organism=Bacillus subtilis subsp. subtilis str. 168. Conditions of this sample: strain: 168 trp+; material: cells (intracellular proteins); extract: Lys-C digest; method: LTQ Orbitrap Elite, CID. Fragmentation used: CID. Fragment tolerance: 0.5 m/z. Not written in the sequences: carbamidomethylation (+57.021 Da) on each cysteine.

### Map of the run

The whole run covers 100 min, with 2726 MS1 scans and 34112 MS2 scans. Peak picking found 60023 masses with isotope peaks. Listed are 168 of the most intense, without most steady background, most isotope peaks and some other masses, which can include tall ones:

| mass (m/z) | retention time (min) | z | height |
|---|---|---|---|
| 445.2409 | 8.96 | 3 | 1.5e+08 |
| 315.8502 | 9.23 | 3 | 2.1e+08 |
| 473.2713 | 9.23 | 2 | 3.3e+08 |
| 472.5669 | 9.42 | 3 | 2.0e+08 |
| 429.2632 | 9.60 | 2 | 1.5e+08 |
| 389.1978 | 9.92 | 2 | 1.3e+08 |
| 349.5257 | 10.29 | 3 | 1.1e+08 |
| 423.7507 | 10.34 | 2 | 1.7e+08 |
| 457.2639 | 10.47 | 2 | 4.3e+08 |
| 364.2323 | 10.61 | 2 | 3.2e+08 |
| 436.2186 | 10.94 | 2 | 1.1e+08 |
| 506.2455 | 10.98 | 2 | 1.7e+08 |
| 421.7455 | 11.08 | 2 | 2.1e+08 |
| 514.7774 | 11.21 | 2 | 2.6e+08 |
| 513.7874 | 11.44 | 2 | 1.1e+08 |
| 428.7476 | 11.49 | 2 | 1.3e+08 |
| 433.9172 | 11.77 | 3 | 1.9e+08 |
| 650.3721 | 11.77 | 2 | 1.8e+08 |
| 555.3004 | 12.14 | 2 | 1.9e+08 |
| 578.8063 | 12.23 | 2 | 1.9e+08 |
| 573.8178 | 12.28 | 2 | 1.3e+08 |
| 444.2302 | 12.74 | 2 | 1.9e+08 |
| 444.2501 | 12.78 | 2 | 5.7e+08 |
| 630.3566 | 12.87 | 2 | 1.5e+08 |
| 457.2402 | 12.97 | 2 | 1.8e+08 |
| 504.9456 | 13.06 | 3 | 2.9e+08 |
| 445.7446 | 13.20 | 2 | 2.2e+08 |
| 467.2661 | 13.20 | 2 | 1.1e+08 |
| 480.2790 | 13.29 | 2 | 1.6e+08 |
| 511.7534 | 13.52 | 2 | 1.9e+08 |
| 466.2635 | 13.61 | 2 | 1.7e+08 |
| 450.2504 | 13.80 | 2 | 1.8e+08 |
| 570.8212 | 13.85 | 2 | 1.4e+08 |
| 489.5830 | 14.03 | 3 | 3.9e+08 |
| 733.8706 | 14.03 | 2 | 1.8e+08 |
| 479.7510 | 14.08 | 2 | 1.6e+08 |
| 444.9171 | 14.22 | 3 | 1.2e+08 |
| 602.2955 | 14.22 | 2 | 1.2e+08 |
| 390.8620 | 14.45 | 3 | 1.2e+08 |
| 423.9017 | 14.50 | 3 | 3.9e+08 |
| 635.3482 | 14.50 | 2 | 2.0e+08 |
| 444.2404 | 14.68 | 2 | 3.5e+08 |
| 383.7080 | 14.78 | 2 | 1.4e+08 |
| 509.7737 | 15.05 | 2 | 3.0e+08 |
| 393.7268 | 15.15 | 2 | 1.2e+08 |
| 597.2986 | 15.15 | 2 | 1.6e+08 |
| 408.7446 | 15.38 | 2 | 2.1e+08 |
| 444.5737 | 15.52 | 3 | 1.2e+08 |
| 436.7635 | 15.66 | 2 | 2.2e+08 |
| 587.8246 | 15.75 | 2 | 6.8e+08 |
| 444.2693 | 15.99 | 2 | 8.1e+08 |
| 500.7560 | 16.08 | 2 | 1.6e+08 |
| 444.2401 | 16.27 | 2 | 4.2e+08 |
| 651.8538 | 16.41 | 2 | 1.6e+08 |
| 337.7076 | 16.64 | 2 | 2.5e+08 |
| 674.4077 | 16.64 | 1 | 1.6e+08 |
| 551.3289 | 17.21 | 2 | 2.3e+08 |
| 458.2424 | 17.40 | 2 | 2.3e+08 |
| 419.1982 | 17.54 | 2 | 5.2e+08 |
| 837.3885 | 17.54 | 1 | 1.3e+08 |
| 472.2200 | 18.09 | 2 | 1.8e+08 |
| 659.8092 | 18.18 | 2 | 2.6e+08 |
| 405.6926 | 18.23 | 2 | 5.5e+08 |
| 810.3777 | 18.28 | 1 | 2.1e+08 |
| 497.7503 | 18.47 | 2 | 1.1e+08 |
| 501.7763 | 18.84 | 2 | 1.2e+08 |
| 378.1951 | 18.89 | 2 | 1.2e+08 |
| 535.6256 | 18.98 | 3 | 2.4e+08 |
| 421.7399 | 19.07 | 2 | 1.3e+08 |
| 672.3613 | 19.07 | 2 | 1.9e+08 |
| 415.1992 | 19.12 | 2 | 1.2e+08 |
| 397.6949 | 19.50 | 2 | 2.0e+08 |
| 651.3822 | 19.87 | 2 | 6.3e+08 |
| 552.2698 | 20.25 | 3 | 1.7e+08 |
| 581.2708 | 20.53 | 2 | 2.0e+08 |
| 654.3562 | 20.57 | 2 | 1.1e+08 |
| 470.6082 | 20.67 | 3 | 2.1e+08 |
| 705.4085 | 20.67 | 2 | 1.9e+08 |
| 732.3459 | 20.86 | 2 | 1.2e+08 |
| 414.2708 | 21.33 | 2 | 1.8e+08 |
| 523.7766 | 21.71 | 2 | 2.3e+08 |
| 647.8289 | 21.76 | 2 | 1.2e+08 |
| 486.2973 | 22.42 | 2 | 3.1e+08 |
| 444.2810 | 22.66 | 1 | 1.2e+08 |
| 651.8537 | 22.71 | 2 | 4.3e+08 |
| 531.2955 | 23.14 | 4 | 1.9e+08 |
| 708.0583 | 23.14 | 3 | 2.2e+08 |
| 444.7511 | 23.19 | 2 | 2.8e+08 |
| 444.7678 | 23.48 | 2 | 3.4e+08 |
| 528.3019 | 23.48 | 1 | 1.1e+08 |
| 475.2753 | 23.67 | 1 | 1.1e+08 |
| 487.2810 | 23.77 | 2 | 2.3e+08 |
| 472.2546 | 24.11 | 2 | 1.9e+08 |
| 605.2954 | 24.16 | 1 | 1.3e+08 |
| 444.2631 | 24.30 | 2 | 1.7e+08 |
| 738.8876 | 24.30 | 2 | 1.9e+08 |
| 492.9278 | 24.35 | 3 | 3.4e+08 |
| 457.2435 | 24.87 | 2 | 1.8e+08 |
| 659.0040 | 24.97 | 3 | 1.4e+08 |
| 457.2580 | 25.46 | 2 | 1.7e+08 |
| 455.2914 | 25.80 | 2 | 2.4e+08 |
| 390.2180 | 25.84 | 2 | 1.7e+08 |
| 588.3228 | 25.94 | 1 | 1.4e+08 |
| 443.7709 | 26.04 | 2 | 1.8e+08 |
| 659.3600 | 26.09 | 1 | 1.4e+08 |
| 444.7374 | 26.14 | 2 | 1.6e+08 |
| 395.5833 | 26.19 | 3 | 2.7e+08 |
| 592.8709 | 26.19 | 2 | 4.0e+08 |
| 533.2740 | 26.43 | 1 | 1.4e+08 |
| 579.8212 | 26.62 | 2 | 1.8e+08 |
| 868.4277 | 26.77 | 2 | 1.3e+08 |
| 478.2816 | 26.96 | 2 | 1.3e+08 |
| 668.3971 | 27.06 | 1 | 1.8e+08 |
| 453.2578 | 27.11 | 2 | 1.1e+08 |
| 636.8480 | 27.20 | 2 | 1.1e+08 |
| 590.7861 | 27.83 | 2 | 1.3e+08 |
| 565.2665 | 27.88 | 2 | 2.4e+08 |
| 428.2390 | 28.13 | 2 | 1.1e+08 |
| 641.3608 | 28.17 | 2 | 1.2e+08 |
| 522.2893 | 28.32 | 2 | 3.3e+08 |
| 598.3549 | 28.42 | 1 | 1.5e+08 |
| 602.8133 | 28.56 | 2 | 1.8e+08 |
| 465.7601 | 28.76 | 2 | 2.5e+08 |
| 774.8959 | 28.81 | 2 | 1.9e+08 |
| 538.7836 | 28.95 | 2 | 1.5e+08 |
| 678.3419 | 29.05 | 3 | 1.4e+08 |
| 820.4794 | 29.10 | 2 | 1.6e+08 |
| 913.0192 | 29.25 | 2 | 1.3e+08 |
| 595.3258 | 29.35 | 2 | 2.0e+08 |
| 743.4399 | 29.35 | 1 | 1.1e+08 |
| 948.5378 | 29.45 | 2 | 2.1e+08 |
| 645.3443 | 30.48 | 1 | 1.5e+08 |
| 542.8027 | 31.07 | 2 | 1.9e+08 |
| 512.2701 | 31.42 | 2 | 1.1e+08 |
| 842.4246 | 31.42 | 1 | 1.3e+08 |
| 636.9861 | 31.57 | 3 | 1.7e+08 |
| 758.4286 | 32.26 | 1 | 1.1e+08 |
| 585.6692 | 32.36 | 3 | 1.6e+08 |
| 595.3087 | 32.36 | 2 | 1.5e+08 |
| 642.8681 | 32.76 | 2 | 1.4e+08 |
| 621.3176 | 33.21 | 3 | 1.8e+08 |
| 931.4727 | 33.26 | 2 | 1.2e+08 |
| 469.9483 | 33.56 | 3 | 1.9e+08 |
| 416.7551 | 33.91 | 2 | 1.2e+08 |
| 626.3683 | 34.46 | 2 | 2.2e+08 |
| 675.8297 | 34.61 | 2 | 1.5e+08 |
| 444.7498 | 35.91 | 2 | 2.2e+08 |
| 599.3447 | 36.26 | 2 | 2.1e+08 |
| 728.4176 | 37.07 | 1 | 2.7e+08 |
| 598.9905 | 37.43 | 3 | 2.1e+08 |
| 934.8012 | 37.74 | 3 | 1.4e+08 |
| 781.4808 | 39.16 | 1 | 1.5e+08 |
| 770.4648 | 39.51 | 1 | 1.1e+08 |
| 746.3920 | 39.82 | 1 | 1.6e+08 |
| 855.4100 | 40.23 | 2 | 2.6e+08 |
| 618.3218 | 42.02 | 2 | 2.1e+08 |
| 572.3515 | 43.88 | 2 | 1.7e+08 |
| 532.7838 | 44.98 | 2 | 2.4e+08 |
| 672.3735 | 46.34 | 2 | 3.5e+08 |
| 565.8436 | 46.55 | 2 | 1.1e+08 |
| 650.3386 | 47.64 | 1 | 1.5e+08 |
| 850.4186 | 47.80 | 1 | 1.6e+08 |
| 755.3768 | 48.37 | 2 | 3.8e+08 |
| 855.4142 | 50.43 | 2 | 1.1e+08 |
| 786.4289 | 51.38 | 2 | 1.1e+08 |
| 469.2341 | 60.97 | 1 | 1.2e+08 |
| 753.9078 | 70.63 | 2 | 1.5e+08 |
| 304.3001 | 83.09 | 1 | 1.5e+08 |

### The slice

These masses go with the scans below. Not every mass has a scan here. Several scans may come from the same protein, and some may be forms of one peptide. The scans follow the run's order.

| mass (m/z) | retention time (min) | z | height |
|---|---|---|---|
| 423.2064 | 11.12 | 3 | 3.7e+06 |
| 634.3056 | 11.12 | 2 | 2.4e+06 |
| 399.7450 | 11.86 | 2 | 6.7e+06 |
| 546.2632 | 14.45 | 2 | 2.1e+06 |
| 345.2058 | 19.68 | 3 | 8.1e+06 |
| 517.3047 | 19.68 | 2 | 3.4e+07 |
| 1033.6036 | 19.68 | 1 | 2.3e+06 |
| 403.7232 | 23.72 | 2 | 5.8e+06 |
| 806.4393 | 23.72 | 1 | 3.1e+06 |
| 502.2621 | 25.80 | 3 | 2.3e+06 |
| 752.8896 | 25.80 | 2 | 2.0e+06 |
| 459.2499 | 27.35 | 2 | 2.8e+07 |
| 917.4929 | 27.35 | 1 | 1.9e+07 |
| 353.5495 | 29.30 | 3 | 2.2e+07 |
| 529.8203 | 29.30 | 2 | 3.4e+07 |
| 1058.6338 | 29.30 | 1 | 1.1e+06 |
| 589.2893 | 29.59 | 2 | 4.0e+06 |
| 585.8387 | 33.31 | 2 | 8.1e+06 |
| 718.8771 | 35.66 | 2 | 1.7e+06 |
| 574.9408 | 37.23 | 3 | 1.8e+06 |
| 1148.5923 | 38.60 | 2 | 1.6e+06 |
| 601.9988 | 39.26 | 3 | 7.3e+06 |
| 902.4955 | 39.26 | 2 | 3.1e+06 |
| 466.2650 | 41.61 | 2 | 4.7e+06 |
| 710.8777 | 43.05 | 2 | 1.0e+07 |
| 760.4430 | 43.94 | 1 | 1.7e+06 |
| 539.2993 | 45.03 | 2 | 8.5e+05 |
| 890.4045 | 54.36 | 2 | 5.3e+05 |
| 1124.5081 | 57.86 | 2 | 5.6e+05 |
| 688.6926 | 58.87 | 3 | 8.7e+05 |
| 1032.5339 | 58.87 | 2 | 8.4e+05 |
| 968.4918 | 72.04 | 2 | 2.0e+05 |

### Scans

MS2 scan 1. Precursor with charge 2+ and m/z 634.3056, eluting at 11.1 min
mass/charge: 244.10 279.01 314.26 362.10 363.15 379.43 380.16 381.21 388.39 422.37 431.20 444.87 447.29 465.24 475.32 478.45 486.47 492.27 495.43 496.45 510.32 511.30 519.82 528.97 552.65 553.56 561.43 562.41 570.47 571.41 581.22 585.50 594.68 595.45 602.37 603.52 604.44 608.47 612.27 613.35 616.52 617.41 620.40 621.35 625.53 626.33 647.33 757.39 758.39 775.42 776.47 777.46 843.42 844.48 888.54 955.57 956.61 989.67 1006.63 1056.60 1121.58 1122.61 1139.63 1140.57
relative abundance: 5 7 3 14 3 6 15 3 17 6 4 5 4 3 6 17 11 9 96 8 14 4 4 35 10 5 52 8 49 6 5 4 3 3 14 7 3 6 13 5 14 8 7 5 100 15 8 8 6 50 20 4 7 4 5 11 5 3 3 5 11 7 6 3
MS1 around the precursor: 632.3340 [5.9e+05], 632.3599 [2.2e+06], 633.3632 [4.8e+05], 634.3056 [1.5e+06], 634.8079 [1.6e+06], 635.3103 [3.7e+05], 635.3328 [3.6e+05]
Potential peptides:
#1 YDTIHGRYDK (very high, 98%)
Fragment assignments:
- 244.10: y2-H2O
- 279.01: b2
- 362.10: b3-H2O
- 363.15: b3-H2O isotope
- 380.16: b3
- 381.21: b3 isotope
- 388.39: y6++
- 444.87: y7++
- 465.24: a4
- 475.32: b4-H2O
- 486.47: y8-H2O++
- 495.43: y8++
- 561.43: b9++
- 581.22: y4
- 602.37: a5
- 612.27: b5-H2O
- 613.35: b5-H2O isotope
- 620.40: y5-H2O
- 625.53: precursor-H2O++
- 757.39: y6-H2O
- 775.42: y6
- 776.47: y6 isotope
- 843.42: b7
- 844.48: b7 isotope
- 888.54: y7
- 1006.63: b8
- 1121.58: b9
- 1122.61: b9 isotope

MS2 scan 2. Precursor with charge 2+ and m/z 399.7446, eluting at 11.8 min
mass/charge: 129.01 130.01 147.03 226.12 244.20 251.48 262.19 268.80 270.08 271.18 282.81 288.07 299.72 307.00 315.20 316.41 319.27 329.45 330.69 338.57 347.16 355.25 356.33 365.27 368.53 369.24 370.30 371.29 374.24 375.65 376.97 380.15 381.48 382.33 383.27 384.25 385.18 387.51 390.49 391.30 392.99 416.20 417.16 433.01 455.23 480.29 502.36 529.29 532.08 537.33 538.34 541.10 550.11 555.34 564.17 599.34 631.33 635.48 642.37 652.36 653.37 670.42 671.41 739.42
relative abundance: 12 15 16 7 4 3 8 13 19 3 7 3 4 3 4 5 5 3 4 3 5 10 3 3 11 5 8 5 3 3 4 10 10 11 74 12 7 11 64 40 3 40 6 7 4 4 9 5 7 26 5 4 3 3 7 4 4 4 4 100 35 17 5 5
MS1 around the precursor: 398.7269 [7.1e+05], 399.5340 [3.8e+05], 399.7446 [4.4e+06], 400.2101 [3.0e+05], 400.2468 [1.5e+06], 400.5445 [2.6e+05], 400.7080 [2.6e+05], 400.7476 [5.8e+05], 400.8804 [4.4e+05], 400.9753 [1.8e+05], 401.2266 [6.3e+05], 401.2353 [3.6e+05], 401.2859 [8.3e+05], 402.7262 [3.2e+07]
Potential peptides:
#1 RILPGDK (very high, 99%)
Fragment assignments:
- 129.01: a1 or y1-H2O
- 130.01: y1-NH3
- 147.03: y1
- 244.20: y2-H2O
- 262.19: y2
- 270.08: b2
- 319.27: y3
- 355.25: a3
- 365.27: b3-H2O
- 383.27: b3
- 384.25: b3 isotope
- 390.49: precursor-H2O++
- 416.20: y4
- 417.16: y4 isotope
- 480.29: b4
- 529.29: y5
- 537.33: b5
- 538.34: b5 isotope
- 642.37: y6
- 652.36: b6
- 653.37: b6 isotope

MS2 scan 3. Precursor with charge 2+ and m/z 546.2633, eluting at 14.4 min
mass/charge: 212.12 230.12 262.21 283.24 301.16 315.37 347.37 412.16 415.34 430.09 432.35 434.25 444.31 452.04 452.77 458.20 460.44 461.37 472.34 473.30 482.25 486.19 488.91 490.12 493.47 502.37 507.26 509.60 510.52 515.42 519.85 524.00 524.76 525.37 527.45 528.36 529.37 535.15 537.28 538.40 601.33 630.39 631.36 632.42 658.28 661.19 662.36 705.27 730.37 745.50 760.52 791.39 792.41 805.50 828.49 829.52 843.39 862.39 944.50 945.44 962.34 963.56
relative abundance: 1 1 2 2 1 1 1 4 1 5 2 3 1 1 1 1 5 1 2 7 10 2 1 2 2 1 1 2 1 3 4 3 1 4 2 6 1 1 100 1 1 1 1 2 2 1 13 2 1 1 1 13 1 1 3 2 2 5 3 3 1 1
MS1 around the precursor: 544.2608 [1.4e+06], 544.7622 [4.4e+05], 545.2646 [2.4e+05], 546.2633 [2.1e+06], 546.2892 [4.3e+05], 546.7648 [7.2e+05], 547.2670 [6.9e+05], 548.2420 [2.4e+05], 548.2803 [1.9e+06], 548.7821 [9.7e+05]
Potential peptides:
#1 GATAEIDSAEK (very high, 99%)
Fragment assignments:
- 283.24: b4-H2O
- 412.16: b5-H2O
- 430.09: b5
- 434.25: y4
- 482.25: y9++
- 525.37: b6-H2O
- 537.28: precursor-H2O++
- 662.36: y6
- 791.39: y7
- 792.41: y7 isotope
- 862.39: y8

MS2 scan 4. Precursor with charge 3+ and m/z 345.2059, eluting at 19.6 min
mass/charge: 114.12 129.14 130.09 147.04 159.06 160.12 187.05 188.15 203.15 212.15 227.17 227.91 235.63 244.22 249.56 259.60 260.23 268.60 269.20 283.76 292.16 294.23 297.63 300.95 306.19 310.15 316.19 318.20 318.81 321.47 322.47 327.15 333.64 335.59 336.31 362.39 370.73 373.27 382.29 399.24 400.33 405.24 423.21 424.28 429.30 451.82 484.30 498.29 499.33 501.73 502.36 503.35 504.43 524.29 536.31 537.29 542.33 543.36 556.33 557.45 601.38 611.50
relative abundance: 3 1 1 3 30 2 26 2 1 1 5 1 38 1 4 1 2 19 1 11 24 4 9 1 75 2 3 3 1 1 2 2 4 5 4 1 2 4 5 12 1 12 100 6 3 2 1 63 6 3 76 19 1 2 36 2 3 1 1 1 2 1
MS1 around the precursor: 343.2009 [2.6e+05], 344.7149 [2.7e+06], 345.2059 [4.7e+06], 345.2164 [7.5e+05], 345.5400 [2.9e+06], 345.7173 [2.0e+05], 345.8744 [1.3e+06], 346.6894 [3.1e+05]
Potential peptides:
#1 KVGNVIEFK (very high, 99%)
Fragment assignments:
- 147.04: y1
- 249.56: b5++
- 268.60: y4++
- 294.23: y2
- 297.63: b6-H2O++ or b6-NH3++
- 306.19: b6++
- 318.20: y5++
- 370.73: b7++
- 399.24: b4
- 400.33: b4 isotope
- 405.24: y3-H2O
- 423.21: y3
- 424.28: y3 isotope
- 498.29: b5
- 499.33: b5 isotope
- 536.31: y4
- 537.29: y4 isotope

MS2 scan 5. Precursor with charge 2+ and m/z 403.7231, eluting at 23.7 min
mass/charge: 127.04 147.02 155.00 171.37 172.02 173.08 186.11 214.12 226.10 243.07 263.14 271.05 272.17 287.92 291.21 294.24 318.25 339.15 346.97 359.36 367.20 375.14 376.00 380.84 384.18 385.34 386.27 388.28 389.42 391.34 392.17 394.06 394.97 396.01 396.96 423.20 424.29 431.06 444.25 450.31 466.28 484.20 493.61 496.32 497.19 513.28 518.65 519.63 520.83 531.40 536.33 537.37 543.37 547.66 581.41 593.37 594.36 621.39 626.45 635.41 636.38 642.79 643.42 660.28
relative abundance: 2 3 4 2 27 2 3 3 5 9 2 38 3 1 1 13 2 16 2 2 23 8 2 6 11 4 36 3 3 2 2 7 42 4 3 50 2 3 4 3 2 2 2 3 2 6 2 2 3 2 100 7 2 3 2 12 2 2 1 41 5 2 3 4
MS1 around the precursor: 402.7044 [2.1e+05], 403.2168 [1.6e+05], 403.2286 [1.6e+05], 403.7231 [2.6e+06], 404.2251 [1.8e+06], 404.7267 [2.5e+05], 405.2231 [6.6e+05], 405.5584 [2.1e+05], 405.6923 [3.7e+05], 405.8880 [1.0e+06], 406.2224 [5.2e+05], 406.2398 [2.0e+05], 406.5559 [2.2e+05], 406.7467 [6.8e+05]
Relative to scan 4, this peptide measures about 227.16 Da lighter. The peaks in common include that scan's y1, y2, y3 and y4. Moved by the same mass: scan 4's b4 to 172.02 (b2 here), b5 to 271.05 (b3 here).
Potential peptides:
#1 GNVIEFK (very high, 99%)
Fragment assignments:
- 147.02: y1
- 155.00: b2-NH3
- 172.02: b2
- 243.07: a3
- 271.05: b3
- 294.24: y2
- 367.20: b4-NH3
- 384.18: b4
- 385.34: b4 isotope
- 394.97: precursor-H2O++
- 423.20: y3
- 424.29: y3 isotope
- 496.32: b5-NH3
- 513.28: b5
- 536.33: y4
- 537.37: y4 isotope
- 635.41: y5
- 636.38: y5 isotope
- 660.28: b6

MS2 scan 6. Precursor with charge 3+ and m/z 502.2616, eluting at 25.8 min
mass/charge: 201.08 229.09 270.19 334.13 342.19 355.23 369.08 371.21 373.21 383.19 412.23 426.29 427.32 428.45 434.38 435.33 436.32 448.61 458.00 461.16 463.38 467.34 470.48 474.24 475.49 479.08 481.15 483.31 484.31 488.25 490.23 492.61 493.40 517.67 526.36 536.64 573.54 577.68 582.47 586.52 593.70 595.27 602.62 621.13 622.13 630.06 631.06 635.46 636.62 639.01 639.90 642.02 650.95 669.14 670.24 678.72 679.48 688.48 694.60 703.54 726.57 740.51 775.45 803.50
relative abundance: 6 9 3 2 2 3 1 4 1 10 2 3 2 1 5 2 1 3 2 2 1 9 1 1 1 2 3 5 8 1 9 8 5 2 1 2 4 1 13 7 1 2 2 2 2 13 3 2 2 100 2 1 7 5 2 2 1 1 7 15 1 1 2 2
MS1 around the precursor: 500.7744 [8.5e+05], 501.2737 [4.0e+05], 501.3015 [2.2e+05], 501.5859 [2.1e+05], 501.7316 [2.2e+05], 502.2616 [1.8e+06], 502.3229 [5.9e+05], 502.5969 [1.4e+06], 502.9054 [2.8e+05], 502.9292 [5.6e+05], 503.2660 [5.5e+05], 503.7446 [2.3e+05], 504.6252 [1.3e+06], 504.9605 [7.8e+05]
Potential peptides:
#1 VELENGHTVLAHVS (very high, 99%)
Fragment assignments:
- 201.08: a2
- 229.09: b2
- 467.34: b13+++
- 490.23: b9++
- 582.47: y11++ or b11++
- 630.06: y12-H2O++
- 639.01: y12++
- 650.95: b12++
- 703.54: y13++

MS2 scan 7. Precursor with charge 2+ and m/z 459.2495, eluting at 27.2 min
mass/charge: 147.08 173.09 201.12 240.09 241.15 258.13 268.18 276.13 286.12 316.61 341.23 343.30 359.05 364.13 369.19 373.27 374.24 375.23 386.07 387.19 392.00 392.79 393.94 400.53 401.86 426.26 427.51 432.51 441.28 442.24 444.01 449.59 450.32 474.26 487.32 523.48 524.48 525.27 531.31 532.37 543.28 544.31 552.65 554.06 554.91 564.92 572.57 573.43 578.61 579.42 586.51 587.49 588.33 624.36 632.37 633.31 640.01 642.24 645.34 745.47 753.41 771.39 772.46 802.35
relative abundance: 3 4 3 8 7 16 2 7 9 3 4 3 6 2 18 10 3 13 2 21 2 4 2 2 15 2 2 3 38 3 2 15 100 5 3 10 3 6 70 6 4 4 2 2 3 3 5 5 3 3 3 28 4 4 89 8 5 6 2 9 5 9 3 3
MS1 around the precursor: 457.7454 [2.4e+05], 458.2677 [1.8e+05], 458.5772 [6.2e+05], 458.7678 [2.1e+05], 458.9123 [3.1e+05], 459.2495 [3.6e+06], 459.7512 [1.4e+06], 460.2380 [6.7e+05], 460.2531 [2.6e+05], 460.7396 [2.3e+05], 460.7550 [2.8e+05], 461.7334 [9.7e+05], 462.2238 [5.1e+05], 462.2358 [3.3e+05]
Potential peptides:
#1 N(deam)GLTGVVEK (very high, 99%)
Fragment assignments:
- 147.08: y1
- 173.09: b2
- 258.13: a3 or y2-H2O
- 268.18: b3-H2O
- 276.13: y2
- 286.12: b3
- 369.19: b4-H2O
- 373.27: y7++
- 375.23: y3
- 387.19: b4
- 401.86: y8++
- 426.26: b5-H2O
- 450.32: precursor-H2O++
- 474.26: y4
- 525.27: b6-H2O
- 531.31: y5
- 532.37: y5 isotope
- 543.28: b6
- 624.36: b7-H2O
- 632.37: y6
- 633.31: y6 isotope
- 745.47: y7
- 753.41: b8-H2O
- 771.39: b8
- 772.46: b8 isotope

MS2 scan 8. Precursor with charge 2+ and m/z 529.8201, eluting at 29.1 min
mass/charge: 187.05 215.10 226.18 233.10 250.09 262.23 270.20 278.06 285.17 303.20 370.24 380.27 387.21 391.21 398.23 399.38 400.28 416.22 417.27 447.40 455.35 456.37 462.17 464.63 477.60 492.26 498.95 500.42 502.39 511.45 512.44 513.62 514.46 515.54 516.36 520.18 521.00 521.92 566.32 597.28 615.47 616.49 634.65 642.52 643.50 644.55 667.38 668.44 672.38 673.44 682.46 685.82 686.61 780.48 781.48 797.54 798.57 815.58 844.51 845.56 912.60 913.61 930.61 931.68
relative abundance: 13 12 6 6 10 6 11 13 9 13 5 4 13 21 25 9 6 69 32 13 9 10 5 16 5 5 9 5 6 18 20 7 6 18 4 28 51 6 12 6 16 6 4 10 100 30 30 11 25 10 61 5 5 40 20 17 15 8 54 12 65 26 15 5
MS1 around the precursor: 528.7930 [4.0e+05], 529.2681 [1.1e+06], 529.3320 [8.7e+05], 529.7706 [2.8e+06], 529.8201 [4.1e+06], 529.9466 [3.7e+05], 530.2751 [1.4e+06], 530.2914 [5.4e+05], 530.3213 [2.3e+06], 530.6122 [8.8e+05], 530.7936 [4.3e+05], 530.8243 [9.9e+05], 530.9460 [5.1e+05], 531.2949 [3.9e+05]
Compared with scan 2, this peptide measures about 260.15 Da heavier. Recurring here: scan 2's y2, y4 and y6. Shifted by that mass: scan 2's b3 to 643.50 (b5 here), b5 to 797.54 (b7 here), b6 to 912.60 (b8 here).
Potential peptides:
#1 FIRILPGDK (very high, 98%)
Fragment assignments:
- 233.10: a2
- 262.23: y2
- 398.23: y4-H2O
- 416.22: y4
- 456.37: y8++
- 502.39: a4
- 521.00: precursor-H2O++
- 615.47: a5
- 642.52: y6
- 643.50: b5
- 644.55: b5 isotope
- 780.48: b7-NH3 or y7-H2O
- 797.54: b7
- 798.57: y7
- 912.60: b8
- 913.61: b8 isotope

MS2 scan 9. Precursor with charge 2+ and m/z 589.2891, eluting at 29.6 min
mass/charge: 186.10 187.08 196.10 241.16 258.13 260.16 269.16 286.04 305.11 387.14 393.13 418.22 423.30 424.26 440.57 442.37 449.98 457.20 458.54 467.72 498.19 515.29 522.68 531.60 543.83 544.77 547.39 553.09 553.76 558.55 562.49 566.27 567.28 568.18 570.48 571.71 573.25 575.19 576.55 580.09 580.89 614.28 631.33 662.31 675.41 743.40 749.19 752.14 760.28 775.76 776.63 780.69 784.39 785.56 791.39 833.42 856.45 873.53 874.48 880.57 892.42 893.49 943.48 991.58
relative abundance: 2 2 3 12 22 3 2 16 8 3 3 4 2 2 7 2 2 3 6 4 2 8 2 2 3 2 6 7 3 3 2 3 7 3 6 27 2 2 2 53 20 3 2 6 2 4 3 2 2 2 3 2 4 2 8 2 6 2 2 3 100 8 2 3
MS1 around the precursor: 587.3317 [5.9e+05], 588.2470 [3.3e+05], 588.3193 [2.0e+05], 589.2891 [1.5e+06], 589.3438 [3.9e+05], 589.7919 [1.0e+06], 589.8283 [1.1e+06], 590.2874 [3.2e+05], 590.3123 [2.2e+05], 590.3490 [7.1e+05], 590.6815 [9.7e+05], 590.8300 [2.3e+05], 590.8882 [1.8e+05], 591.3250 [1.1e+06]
Potential peptides:
#1 WVTEDELSAK (very high, 99%)
Fragment assignments:
- 258.13: a2
- 286.04: b2
- 305.11: y3
- 387.14: b3
- 418.22: y4
- 498.19: b4-H2O
- 580.09: precursor-H2O++
- 631.33: b5
- 662.31: y6
- 760.28: b6
- 791.39: y7
- 873.53: b7
- 874.48: y8-H2O
- 892.42: y8
- 893.49: y8 isotope

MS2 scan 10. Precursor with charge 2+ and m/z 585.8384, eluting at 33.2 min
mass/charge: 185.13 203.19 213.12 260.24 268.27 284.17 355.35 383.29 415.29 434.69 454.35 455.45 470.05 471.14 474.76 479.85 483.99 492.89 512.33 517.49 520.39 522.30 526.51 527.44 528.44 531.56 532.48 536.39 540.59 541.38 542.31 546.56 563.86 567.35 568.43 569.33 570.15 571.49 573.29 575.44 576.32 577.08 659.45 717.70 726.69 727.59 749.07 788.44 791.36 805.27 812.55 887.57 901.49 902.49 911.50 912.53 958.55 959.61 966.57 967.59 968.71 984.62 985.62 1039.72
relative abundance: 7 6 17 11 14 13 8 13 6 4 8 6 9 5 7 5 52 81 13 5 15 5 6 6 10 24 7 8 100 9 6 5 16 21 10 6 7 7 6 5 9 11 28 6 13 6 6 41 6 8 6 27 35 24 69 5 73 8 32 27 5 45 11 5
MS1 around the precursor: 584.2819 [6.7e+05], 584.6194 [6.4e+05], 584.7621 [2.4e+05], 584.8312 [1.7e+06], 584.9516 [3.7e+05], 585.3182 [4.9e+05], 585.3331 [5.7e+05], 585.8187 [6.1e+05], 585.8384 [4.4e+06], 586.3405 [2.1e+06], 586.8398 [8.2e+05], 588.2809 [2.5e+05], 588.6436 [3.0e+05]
Potential peptides:
#1 VIAVEGDQVKL (very high, 99%)
Fragment assignments:
- 185.13: a2
- 213.12: b2
- 260.24: y2
- 284.17: b3
- 355.35: a4
- 383.29: b4
- 479.85: y9++
- 512.33: b5
- 520.39: b10++
- 536.39: y10++
- 569.33: b6
- 577.08: precursor-H2O++
- 659.45: y6
- 788.44: y7
- 812.55: b8
- 887.57: y8
- 911.50: b9
- 912.53: b9 isotope
- 958.55: y9
- 959.61: y9 isotope
- 1039.72: b10

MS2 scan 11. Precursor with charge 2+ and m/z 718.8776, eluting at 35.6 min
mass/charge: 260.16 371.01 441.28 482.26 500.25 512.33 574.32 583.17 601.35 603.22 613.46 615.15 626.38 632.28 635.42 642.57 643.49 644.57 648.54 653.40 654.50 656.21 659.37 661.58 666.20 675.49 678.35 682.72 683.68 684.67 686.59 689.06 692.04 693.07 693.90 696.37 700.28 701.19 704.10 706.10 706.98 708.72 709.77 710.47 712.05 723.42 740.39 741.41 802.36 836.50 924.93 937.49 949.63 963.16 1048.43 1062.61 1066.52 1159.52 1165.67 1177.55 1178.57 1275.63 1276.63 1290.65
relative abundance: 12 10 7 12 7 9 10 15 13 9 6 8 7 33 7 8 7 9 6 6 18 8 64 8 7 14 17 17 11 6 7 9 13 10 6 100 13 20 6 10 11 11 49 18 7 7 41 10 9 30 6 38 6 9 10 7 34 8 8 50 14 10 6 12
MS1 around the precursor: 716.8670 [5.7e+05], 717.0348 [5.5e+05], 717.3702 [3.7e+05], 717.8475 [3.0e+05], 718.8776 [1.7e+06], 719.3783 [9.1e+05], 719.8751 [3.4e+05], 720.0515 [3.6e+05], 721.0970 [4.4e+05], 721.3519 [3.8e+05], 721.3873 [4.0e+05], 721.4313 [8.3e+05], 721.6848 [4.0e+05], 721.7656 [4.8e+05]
Potential peptides:
#1 GTIVETLPNAM(ox)FK (very high, 99%)
Fragment assignments:
- 441.28: y3
- 482.26: b5-H2O
- 500.25: b5
- 512.33: y4
- 574.32: y10-H2O++
- 601.35: b6
- 626.38: y5
- 696.37: b7-H2O
- 709.77: precursor-H2O++
- 723.42: y6
- 836.50: y7
- 937.49: y8
- 1048.43: y9-H2O
- 1066.52: y9
- 1165.67: y10
- 1290.65: b12

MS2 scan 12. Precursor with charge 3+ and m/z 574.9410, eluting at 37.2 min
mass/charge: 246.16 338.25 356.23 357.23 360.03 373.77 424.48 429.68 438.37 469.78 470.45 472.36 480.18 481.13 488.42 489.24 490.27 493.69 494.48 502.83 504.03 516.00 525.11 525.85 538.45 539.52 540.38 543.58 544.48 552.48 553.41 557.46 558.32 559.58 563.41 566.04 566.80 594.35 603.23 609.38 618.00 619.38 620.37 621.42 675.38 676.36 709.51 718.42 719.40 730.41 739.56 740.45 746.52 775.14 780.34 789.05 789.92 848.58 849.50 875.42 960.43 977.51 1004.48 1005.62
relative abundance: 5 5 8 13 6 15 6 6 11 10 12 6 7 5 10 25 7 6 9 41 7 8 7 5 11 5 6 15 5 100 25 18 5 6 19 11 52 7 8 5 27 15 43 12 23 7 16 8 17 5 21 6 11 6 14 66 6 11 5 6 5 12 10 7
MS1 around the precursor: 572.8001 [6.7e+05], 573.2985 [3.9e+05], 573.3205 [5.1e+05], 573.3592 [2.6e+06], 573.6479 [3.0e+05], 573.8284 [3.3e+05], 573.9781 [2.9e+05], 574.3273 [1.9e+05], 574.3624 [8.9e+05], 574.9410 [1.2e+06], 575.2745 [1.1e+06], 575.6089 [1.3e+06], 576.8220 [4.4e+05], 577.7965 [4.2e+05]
Potential peptides:
#1 GTSKQTEESGSEQVQK (moderate, 75%)
#2 other (very low, 25%)
Fragment assignments:
- 246.16: b3
- 356.23: b4-H2O or y3-H2O
- 357.23: y3-NH3 or b4-NH3
- 603.23: b6
- 675.38: y12++ or b13++
- 718.42: y6
- 739.56: y13++
- 789.05: b15++

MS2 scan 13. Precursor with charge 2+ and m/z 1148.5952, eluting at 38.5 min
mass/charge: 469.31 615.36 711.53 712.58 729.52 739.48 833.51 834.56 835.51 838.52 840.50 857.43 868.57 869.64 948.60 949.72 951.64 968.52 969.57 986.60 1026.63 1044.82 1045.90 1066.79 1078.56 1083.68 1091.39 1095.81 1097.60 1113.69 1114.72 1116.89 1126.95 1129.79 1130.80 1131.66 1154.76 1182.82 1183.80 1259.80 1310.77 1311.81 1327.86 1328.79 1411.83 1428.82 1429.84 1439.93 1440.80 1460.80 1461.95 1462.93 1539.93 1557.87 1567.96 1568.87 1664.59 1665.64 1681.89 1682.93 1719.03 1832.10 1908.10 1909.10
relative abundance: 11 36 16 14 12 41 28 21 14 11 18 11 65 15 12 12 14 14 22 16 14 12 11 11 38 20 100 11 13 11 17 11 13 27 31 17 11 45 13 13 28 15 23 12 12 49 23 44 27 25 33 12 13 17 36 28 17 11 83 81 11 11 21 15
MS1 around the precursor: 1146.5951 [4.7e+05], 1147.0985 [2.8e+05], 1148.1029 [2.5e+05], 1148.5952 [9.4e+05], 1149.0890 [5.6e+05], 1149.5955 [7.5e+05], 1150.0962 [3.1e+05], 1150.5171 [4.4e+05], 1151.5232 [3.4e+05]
Potential peptides:
#1 DIQRLIETGGVQEQNPEELK (very high, 99%)
Fragment assignments:
- 615.36: y5
- 711.53: a6 or y6-H2O
- 729.52: y6
- 739.48: b6
- 840.50: a7 or y7-NH3
- 857.43: y7
- 868.57: b7
- 869.64: b7 isotope
- 951.64: b8-H2O
- 968.52: y8-H2O
- 969.57: b8
- 986.60: y8
- 1026.63: b9
- 1066.79: b10-NH3 or b19-H2O++
- 1083.68: b10
- 1091.39: y19++
- 1097.60: y9-NH3
- 1114.72: y9
- 1154.76: a11
- 1182.82: b11
- 1183.80: b11 isotope
- 1310.77: b12
- 1311.81: b12 isotope
- 1327.86: y12
- 1328.79: y12 isotope
- 1411.83: y13-NH3 or a13
- 1428.82: y13
- 1429.84: y13 isotope
- 1439.93: b13
- 1440.80: b13 isotope
- 1539.93: y14-H2O or a14
- 1557.87: y14
- 1567.96: b14
- 1568.87: b14 isotope
- 1681.89: b15
- 1682.93: b15 isotope
- 1908.10: b17
- 1909.10: b17 isotope

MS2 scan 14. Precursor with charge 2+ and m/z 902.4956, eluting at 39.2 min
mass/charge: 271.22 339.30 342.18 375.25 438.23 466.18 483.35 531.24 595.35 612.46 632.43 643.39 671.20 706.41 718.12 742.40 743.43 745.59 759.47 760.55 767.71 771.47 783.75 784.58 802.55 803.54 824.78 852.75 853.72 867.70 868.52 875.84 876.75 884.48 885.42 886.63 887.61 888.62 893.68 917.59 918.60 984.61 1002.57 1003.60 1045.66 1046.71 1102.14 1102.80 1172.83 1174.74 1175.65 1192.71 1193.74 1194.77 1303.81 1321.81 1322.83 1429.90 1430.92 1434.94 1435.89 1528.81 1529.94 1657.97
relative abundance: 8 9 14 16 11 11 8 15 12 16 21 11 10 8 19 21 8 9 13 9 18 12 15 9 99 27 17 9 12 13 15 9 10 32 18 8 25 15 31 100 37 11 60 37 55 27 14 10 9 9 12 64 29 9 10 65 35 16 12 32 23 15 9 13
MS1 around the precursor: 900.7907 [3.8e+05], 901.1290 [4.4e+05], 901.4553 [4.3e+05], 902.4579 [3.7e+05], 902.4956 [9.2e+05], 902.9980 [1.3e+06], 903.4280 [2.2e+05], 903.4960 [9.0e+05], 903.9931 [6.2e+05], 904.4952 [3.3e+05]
Against scan 7, this peptide measures about 886.49 Da heavier. The peaks in common include that scan's y3, y6 and y7. Moved by the same mass: scan 7's b3 to 1172.83 (b11 here), b6 to 1429.90 (b14 here), b8 to 1657.97 (b16 here).
Potential peptides:
#1 VGNVIEFKN(deam)GLTGVVEK (very high, 99%)
Fragment assignments:
- 271.22: b3
- 375.25: y3
- 483.35: b5
- 595.35: b6-NH3
- 612.46: b6
- 632.43: y6
- 718.12: y13++
- 742.40: b7-NH3
- 743.43: b7-NH3 isotope
- 745.59: y7
- 759.47: b7
- 767.71: y14++
- 802.55: y8
- 803.54: y8 isotope
- 824.78: y15++
- 887.61: b8
- 888.62: b8 isotope
- 893.68: precursor-H2O++
- 917.59: y9
- 918.60: y9 isotope
- 984.61: b9-H2O
- 1002.57: b9
- 1003.60: b9 isotope
- 1045.66: y10
- 1046.71: y10 isotope
- 1172.83: b11
- 1174.74: y11-H2O
- 1192.71: y11
- 1193.74: y11 isotope
- 1303.81: y12-H2O
- 1321.81: y12
- 1322.83: y12 isotope
- 1429.90: b14
- 1430.92: b14 isotope
- 1434.94: y13
- 1435.89: y13 isotope
- 1528.81: b15
- 1529.94: b15 isotope
- 1657.97: b16

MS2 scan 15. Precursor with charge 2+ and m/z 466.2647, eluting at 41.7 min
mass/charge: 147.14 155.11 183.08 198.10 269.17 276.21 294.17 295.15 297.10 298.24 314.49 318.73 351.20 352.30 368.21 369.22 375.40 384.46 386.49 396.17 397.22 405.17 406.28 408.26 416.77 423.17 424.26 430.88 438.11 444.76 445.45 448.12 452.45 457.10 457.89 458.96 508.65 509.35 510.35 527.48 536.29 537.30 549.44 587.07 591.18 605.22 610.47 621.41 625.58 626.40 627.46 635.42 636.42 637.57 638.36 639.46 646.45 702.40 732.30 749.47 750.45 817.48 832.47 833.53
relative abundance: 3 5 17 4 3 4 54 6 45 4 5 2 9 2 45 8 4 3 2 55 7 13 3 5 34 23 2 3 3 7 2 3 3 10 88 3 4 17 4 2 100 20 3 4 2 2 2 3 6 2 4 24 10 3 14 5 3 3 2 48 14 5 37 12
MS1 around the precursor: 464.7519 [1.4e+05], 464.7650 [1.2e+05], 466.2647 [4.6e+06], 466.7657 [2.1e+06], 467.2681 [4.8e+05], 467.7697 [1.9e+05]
Potential peptides: no confident match

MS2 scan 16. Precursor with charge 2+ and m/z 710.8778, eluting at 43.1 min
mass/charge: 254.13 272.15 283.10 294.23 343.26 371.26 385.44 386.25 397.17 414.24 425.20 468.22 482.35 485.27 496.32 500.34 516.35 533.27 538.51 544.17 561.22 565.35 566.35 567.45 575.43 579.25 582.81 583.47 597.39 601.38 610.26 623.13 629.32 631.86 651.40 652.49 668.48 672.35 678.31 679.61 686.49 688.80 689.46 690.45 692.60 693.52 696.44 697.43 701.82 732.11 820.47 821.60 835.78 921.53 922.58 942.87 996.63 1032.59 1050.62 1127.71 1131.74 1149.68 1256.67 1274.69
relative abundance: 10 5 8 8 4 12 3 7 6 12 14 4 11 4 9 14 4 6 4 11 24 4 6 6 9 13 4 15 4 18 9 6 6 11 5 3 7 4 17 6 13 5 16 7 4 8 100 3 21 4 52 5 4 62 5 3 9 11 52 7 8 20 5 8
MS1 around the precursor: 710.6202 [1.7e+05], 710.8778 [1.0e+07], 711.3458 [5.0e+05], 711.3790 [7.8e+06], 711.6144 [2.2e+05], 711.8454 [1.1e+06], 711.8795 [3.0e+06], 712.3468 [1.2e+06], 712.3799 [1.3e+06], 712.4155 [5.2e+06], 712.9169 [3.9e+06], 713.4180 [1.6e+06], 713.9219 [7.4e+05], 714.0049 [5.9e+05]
Relative to scan 11, this peptide measures about 16.00 Da lighter. Shared peaks include scan 11's b5 and b6. Shifted by that mass: scan 11's b12 to 1274.69, y3 to 425.20, y4 to 496.32, y5 to 610.26, y7 to 820.47.
Potential peptides:
#1 GTIVETLPNAMFK (very high, 99%)
Fragment assignments:
- 254.13: b3-H2O
- 272.15: b3
- 294.23: y2
- 343.26: a4
- 371.26: b4
- 425.20: y3
- 482.35: b5-H2O
- 496.32: y4
- 500.34: b5
- 566.35: y10-H2O++
- 575.43: y10++
- 601.38: b6
- 610.26: y5
- 631.86: y11++
- 686.49: a7
- 696.44: b7-H2O
- 701.82: precursor-H2O++
- 820.47: y7
- 821.60: y7 isotope
- 921.53: y8
- 922.58: y8 isotope
- 996.63: b10
- 1032.59: y9-H2O
- 1050.62: y9
- 1127.71: b11
- 1149.68: y10
- 1256.67: b12-H2O
- 1274.69: b12

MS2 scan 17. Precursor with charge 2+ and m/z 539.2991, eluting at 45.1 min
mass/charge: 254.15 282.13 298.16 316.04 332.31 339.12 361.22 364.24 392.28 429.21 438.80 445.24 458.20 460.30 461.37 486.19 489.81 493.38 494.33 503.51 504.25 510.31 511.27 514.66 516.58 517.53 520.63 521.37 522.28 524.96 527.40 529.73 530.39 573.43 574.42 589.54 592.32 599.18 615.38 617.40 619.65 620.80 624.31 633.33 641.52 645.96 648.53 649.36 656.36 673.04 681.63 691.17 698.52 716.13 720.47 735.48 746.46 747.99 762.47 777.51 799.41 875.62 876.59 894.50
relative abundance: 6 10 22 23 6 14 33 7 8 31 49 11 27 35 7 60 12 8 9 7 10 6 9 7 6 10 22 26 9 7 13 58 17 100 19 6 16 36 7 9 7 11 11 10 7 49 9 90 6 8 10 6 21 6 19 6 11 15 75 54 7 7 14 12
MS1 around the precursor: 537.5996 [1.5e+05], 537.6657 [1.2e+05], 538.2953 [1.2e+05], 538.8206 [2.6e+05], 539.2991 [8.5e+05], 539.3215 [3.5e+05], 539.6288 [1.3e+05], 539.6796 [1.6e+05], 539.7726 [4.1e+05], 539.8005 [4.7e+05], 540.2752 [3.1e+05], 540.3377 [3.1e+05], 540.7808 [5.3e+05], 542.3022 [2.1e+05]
Potential peptides:
#1 DSIIGFINAK (very high, 99%)
Fragment assignments:
- 298.16: b3-H2O
- 316.04: b3
- 332.31: y3
- 429.21: b4
- 445.24: y4
- 458.20: a5
- 486.19: b5
- 530.39: precursor-H2O++
- 592.32: y5
- 615.38: b6-H2O
- 633.33: b6
- 649.36: y6
- 746.46: b7
- 762.47: y7
- 875.62: y8

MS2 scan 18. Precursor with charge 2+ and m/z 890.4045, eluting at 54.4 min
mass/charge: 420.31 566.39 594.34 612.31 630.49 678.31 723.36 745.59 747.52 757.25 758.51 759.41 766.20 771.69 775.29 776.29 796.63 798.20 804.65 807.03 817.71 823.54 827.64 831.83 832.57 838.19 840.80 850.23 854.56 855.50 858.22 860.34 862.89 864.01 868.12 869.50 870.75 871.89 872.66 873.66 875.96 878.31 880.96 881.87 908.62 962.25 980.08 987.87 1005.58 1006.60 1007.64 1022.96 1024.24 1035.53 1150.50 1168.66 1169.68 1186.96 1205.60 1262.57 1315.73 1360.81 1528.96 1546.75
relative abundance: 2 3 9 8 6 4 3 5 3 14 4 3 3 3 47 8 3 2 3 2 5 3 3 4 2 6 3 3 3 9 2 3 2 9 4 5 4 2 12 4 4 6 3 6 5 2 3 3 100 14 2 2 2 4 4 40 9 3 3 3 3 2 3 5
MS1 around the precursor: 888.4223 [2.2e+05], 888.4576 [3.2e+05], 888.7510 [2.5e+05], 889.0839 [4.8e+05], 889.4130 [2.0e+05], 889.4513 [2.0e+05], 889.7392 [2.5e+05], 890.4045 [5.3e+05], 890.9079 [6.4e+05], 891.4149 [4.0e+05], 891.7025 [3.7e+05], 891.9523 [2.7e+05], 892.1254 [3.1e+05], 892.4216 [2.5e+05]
Potential peptides:
#1 DFDSFYPYDPISVSK (very high, 99%)
Fragment assignments:
- 420.31: y4
- 594.34: b5-H2O
- 612.31: b5
- 630.49: y6
- 745.59: y7
- 757.25: b6-H2O
- 775.29: b6
- 776.29: b6 isotope
- 908.62: y8
- 1005.58: y9
- 1006.60: y9 isotope
- 1035.53: b8
- 1150.50: b9
- 1168.66: y10
- 1169.68: y10 isotope
- 1315.73: y11
- 1360.81: b11
- 1546.75: b13

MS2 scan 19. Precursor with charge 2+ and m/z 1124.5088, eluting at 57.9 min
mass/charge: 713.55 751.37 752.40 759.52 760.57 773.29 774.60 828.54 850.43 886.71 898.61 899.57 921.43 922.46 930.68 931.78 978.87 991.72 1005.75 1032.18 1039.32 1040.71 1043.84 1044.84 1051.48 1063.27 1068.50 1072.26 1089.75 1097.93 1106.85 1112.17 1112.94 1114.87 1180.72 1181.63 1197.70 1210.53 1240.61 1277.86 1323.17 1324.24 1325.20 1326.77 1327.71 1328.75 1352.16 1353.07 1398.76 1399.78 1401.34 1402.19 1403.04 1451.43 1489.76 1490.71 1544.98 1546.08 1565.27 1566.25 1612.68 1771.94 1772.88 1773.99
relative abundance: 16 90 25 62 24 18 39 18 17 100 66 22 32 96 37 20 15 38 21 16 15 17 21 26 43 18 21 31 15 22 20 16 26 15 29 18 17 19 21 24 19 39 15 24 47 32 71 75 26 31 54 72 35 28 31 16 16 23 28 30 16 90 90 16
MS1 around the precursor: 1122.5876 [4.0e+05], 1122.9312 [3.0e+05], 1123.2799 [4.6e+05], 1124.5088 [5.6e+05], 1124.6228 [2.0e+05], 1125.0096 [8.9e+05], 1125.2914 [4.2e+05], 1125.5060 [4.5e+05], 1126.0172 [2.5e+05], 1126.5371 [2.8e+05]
Potential peptides:
#1 YELAPFEAFEEYPEWEAK (high, 90%)
Fragment assignments:
- 759.52: y6
- 760.57: y6 isotope
- 850.43: b7
- 886.71: y14++
- 921.43: b8
- 922.46: y7
- 978.87: y16++
- 1051.48: y8
- 1068.50: b9
- 1180.72: y9
- 1181.63: y9 isotope
- 1197.70: b10
- 1326.77: b11
- 1327.71: y10
- 1328.75: y10 isotope
- 1398.76: y11
- 1489.76: b12
- 1490.71: b12 isotope
- 1771.94: y14
- 1772.88: y14 isotope

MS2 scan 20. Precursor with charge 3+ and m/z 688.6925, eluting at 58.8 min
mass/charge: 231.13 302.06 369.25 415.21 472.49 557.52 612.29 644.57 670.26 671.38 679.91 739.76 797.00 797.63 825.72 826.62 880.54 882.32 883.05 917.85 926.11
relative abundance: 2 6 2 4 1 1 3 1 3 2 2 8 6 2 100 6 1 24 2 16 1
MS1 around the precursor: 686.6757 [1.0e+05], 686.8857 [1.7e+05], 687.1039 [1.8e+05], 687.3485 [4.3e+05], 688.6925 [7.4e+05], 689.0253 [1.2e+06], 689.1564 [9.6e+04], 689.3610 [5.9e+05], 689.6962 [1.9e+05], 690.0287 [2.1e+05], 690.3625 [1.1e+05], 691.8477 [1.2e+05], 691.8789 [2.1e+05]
Potential peptides:
#1 DDALGDPLITEDHIWLLK (high, 90%)
Fragment assignments:
- 231.13: b2
- 302.06: b3
- 415.21: b4
- 612.29: y16+++
- 739.76: y12++
- 797.00: y13++
- 825.72: y14++
- 882.32: y15++
- 917.85: y16++

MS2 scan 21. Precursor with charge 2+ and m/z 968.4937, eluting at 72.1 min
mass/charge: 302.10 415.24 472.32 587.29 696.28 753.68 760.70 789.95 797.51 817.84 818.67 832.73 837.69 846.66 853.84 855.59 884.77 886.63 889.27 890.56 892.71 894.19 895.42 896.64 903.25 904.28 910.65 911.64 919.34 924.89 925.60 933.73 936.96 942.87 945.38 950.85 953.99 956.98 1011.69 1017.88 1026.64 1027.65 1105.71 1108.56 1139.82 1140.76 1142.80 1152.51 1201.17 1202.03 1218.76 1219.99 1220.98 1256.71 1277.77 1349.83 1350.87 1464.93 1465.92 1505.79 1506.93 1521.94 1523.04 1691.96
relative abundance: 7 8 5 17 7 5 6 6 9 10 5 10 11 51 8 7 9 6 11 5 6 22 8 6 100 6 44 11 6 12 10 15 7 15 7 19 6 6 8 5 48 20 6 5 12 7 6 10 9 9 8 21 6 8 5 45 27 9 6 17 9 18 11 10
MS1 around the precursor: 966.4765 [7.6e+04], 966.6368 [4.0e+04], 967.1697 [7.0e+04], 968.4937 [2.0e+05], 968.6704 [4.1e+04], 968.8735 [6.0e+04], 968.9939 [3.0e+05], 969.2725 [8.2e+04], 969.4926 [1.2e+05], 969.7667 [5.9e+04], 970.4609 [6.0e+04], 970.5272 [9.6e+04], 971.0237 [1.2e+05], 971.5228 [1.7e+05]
Compared with scan 20, this peptide measures about 128.08 Da lighter. Shared peaks include scan 20's b3 and b4. Shifted by that mass, divided by the ion's charge: that scan's y16++ to 853.84 (y15++ here).
Potential peptides:
#1 DDALGDPLITEDHIWLL (very high, 99%)
Fragment assignments:
- 302.10: b3
- 415.24: b4
- 472.32: b5
- 587.29: b6
- 797.51: b8
- 837.69: b15-H2O++
- 846.66: b15++
- 853.84: y15++
- 894.19: b16-H2O++
- 903.25: b16++
- 910.65: b9
- 911.64: b9 isotope
- 925.60: y7
- 1011.69: b10
- 1026.64: y8
- 1027.65: y8 isotope
- 1139.82: y9
- 1349.83: y11
- 1350.87: y11 isotope
- 1464.93: y12
- 1465.92: y12 isotope
- 1505.79: b14
- 1506.93: b14 isotope
- 1521.94: y13
- 1523.04: y13 isotope
- 1691.96: b15

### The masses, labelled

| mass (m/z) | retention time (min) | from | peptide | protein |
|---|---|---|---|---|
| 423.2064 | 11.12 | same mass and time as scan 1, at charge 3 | YDTIHGRYDK | gapB |
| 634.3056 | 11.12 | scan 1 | YDTIHGRYDK | gapB |
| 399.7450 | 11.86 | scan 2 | RILPGDK | infA |
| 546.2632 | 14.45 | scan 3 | GATAEIDSAEK | ydhK |
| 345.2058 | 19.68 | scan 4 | KVGNVIEFK | ykvS |
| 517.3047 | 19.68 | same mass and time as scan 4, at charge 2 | KVGNVIEFK | ykvS |
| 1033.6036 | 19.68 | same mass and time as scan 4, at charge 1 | KVGNVIEFK | ykvS |
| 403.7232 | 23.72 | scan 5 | GNVIEFK | ykvS |
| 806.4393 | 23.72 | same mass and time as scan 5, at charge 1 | GNVIEFK | ykvS |
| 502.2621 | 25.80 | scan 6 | VELENGHTVLAHVS | infA |
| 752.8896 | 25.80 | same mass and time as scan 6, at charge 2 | VELENGHTVLAHVS | infA |
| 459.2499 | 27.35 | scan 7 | N(deam)GLTGVVEK | ykvS |
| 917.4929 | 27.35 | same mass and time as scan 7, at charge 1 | N(deam)GLTGVVEK | ykvS |
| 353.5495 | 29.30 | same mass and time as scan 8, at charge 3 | FIRILPGDK | infA |
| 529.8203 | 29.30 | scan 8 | FIRILPGDK | infA |
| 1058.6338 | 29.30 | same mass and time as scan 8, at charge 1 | FIRILPGDK | infA |
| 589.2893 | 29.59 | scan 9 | WVTEDELSAK | ydhK |
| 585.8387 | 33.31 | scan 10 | VIAVEGDQVKL | csrA |
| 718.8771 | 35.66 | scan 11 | GTIVETLPNAM(ox)FK | infA |
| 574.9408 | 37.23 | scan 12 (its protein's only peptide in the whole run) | GTSKQTEESGSEQVQK (uncertain) | yqbD, if the peptide is right (rests on one peptide) |
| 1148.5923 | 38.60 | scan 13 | DIQRLIETGGVQEQNPEELK | bfmBB |
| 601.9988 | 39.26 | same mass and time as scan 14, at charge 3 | VGNVIEFKN(deam)GLTGVVEK | ykvS |
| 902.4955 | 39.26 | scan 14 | VGNVIEFKN(deam)GLTGVVEK | ykvS |
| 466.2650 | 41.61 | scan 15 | unlabelled | - |
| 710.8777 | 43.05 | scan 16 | GTIVETLPNAMFK | infA |
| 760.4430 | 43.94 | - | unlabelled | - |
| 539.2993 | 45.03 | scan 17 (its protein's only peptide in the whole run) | DSIIGFINAK | yrkA (rests on one peptide) |
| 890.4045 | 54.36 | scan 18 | DFDSFYPYDPISVSK | yxeB |
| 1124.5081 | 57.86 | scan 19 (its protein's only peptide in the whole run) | YELAPFEAFEEYPEWEAK | ampS (rests on one peptide) |
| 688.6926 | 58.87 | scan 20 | DDALGDPLITEDHIWLLK | purC |
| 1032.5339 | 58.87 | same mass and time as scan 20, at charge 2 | DDALGDPLITEDHIWLLK | purC |
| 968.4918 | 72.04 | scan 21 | DDALGDPLITEDHIWLL | purC |

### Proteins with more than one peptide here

- Scans 2, 6, 8, 11 and 16: 4 peptides of Translation initiation factor IF-1 (infA, P20458). These scans cover residues 11-37 and 44-52 of its 72 residues.
- Scans 3 and 9: 2 peptides of Uncharacterized protein YdhK (ydhK, O05503). These scans cover residues 164-174 and 196-205 of its 205 residues.
- Scans 4, 5, 7 and 14: 4 peptides of Uncharacterized protein YkvS (ykvS, O31684). These scans cover residues 5-22 of its 61 residues.
- Scans 20 and 21: 2 peptides of Phosphoribosylaminoimidazole-succinocarboxamide synthase (purC, P12046). These scans cover residues 126-143 of its 241 residues.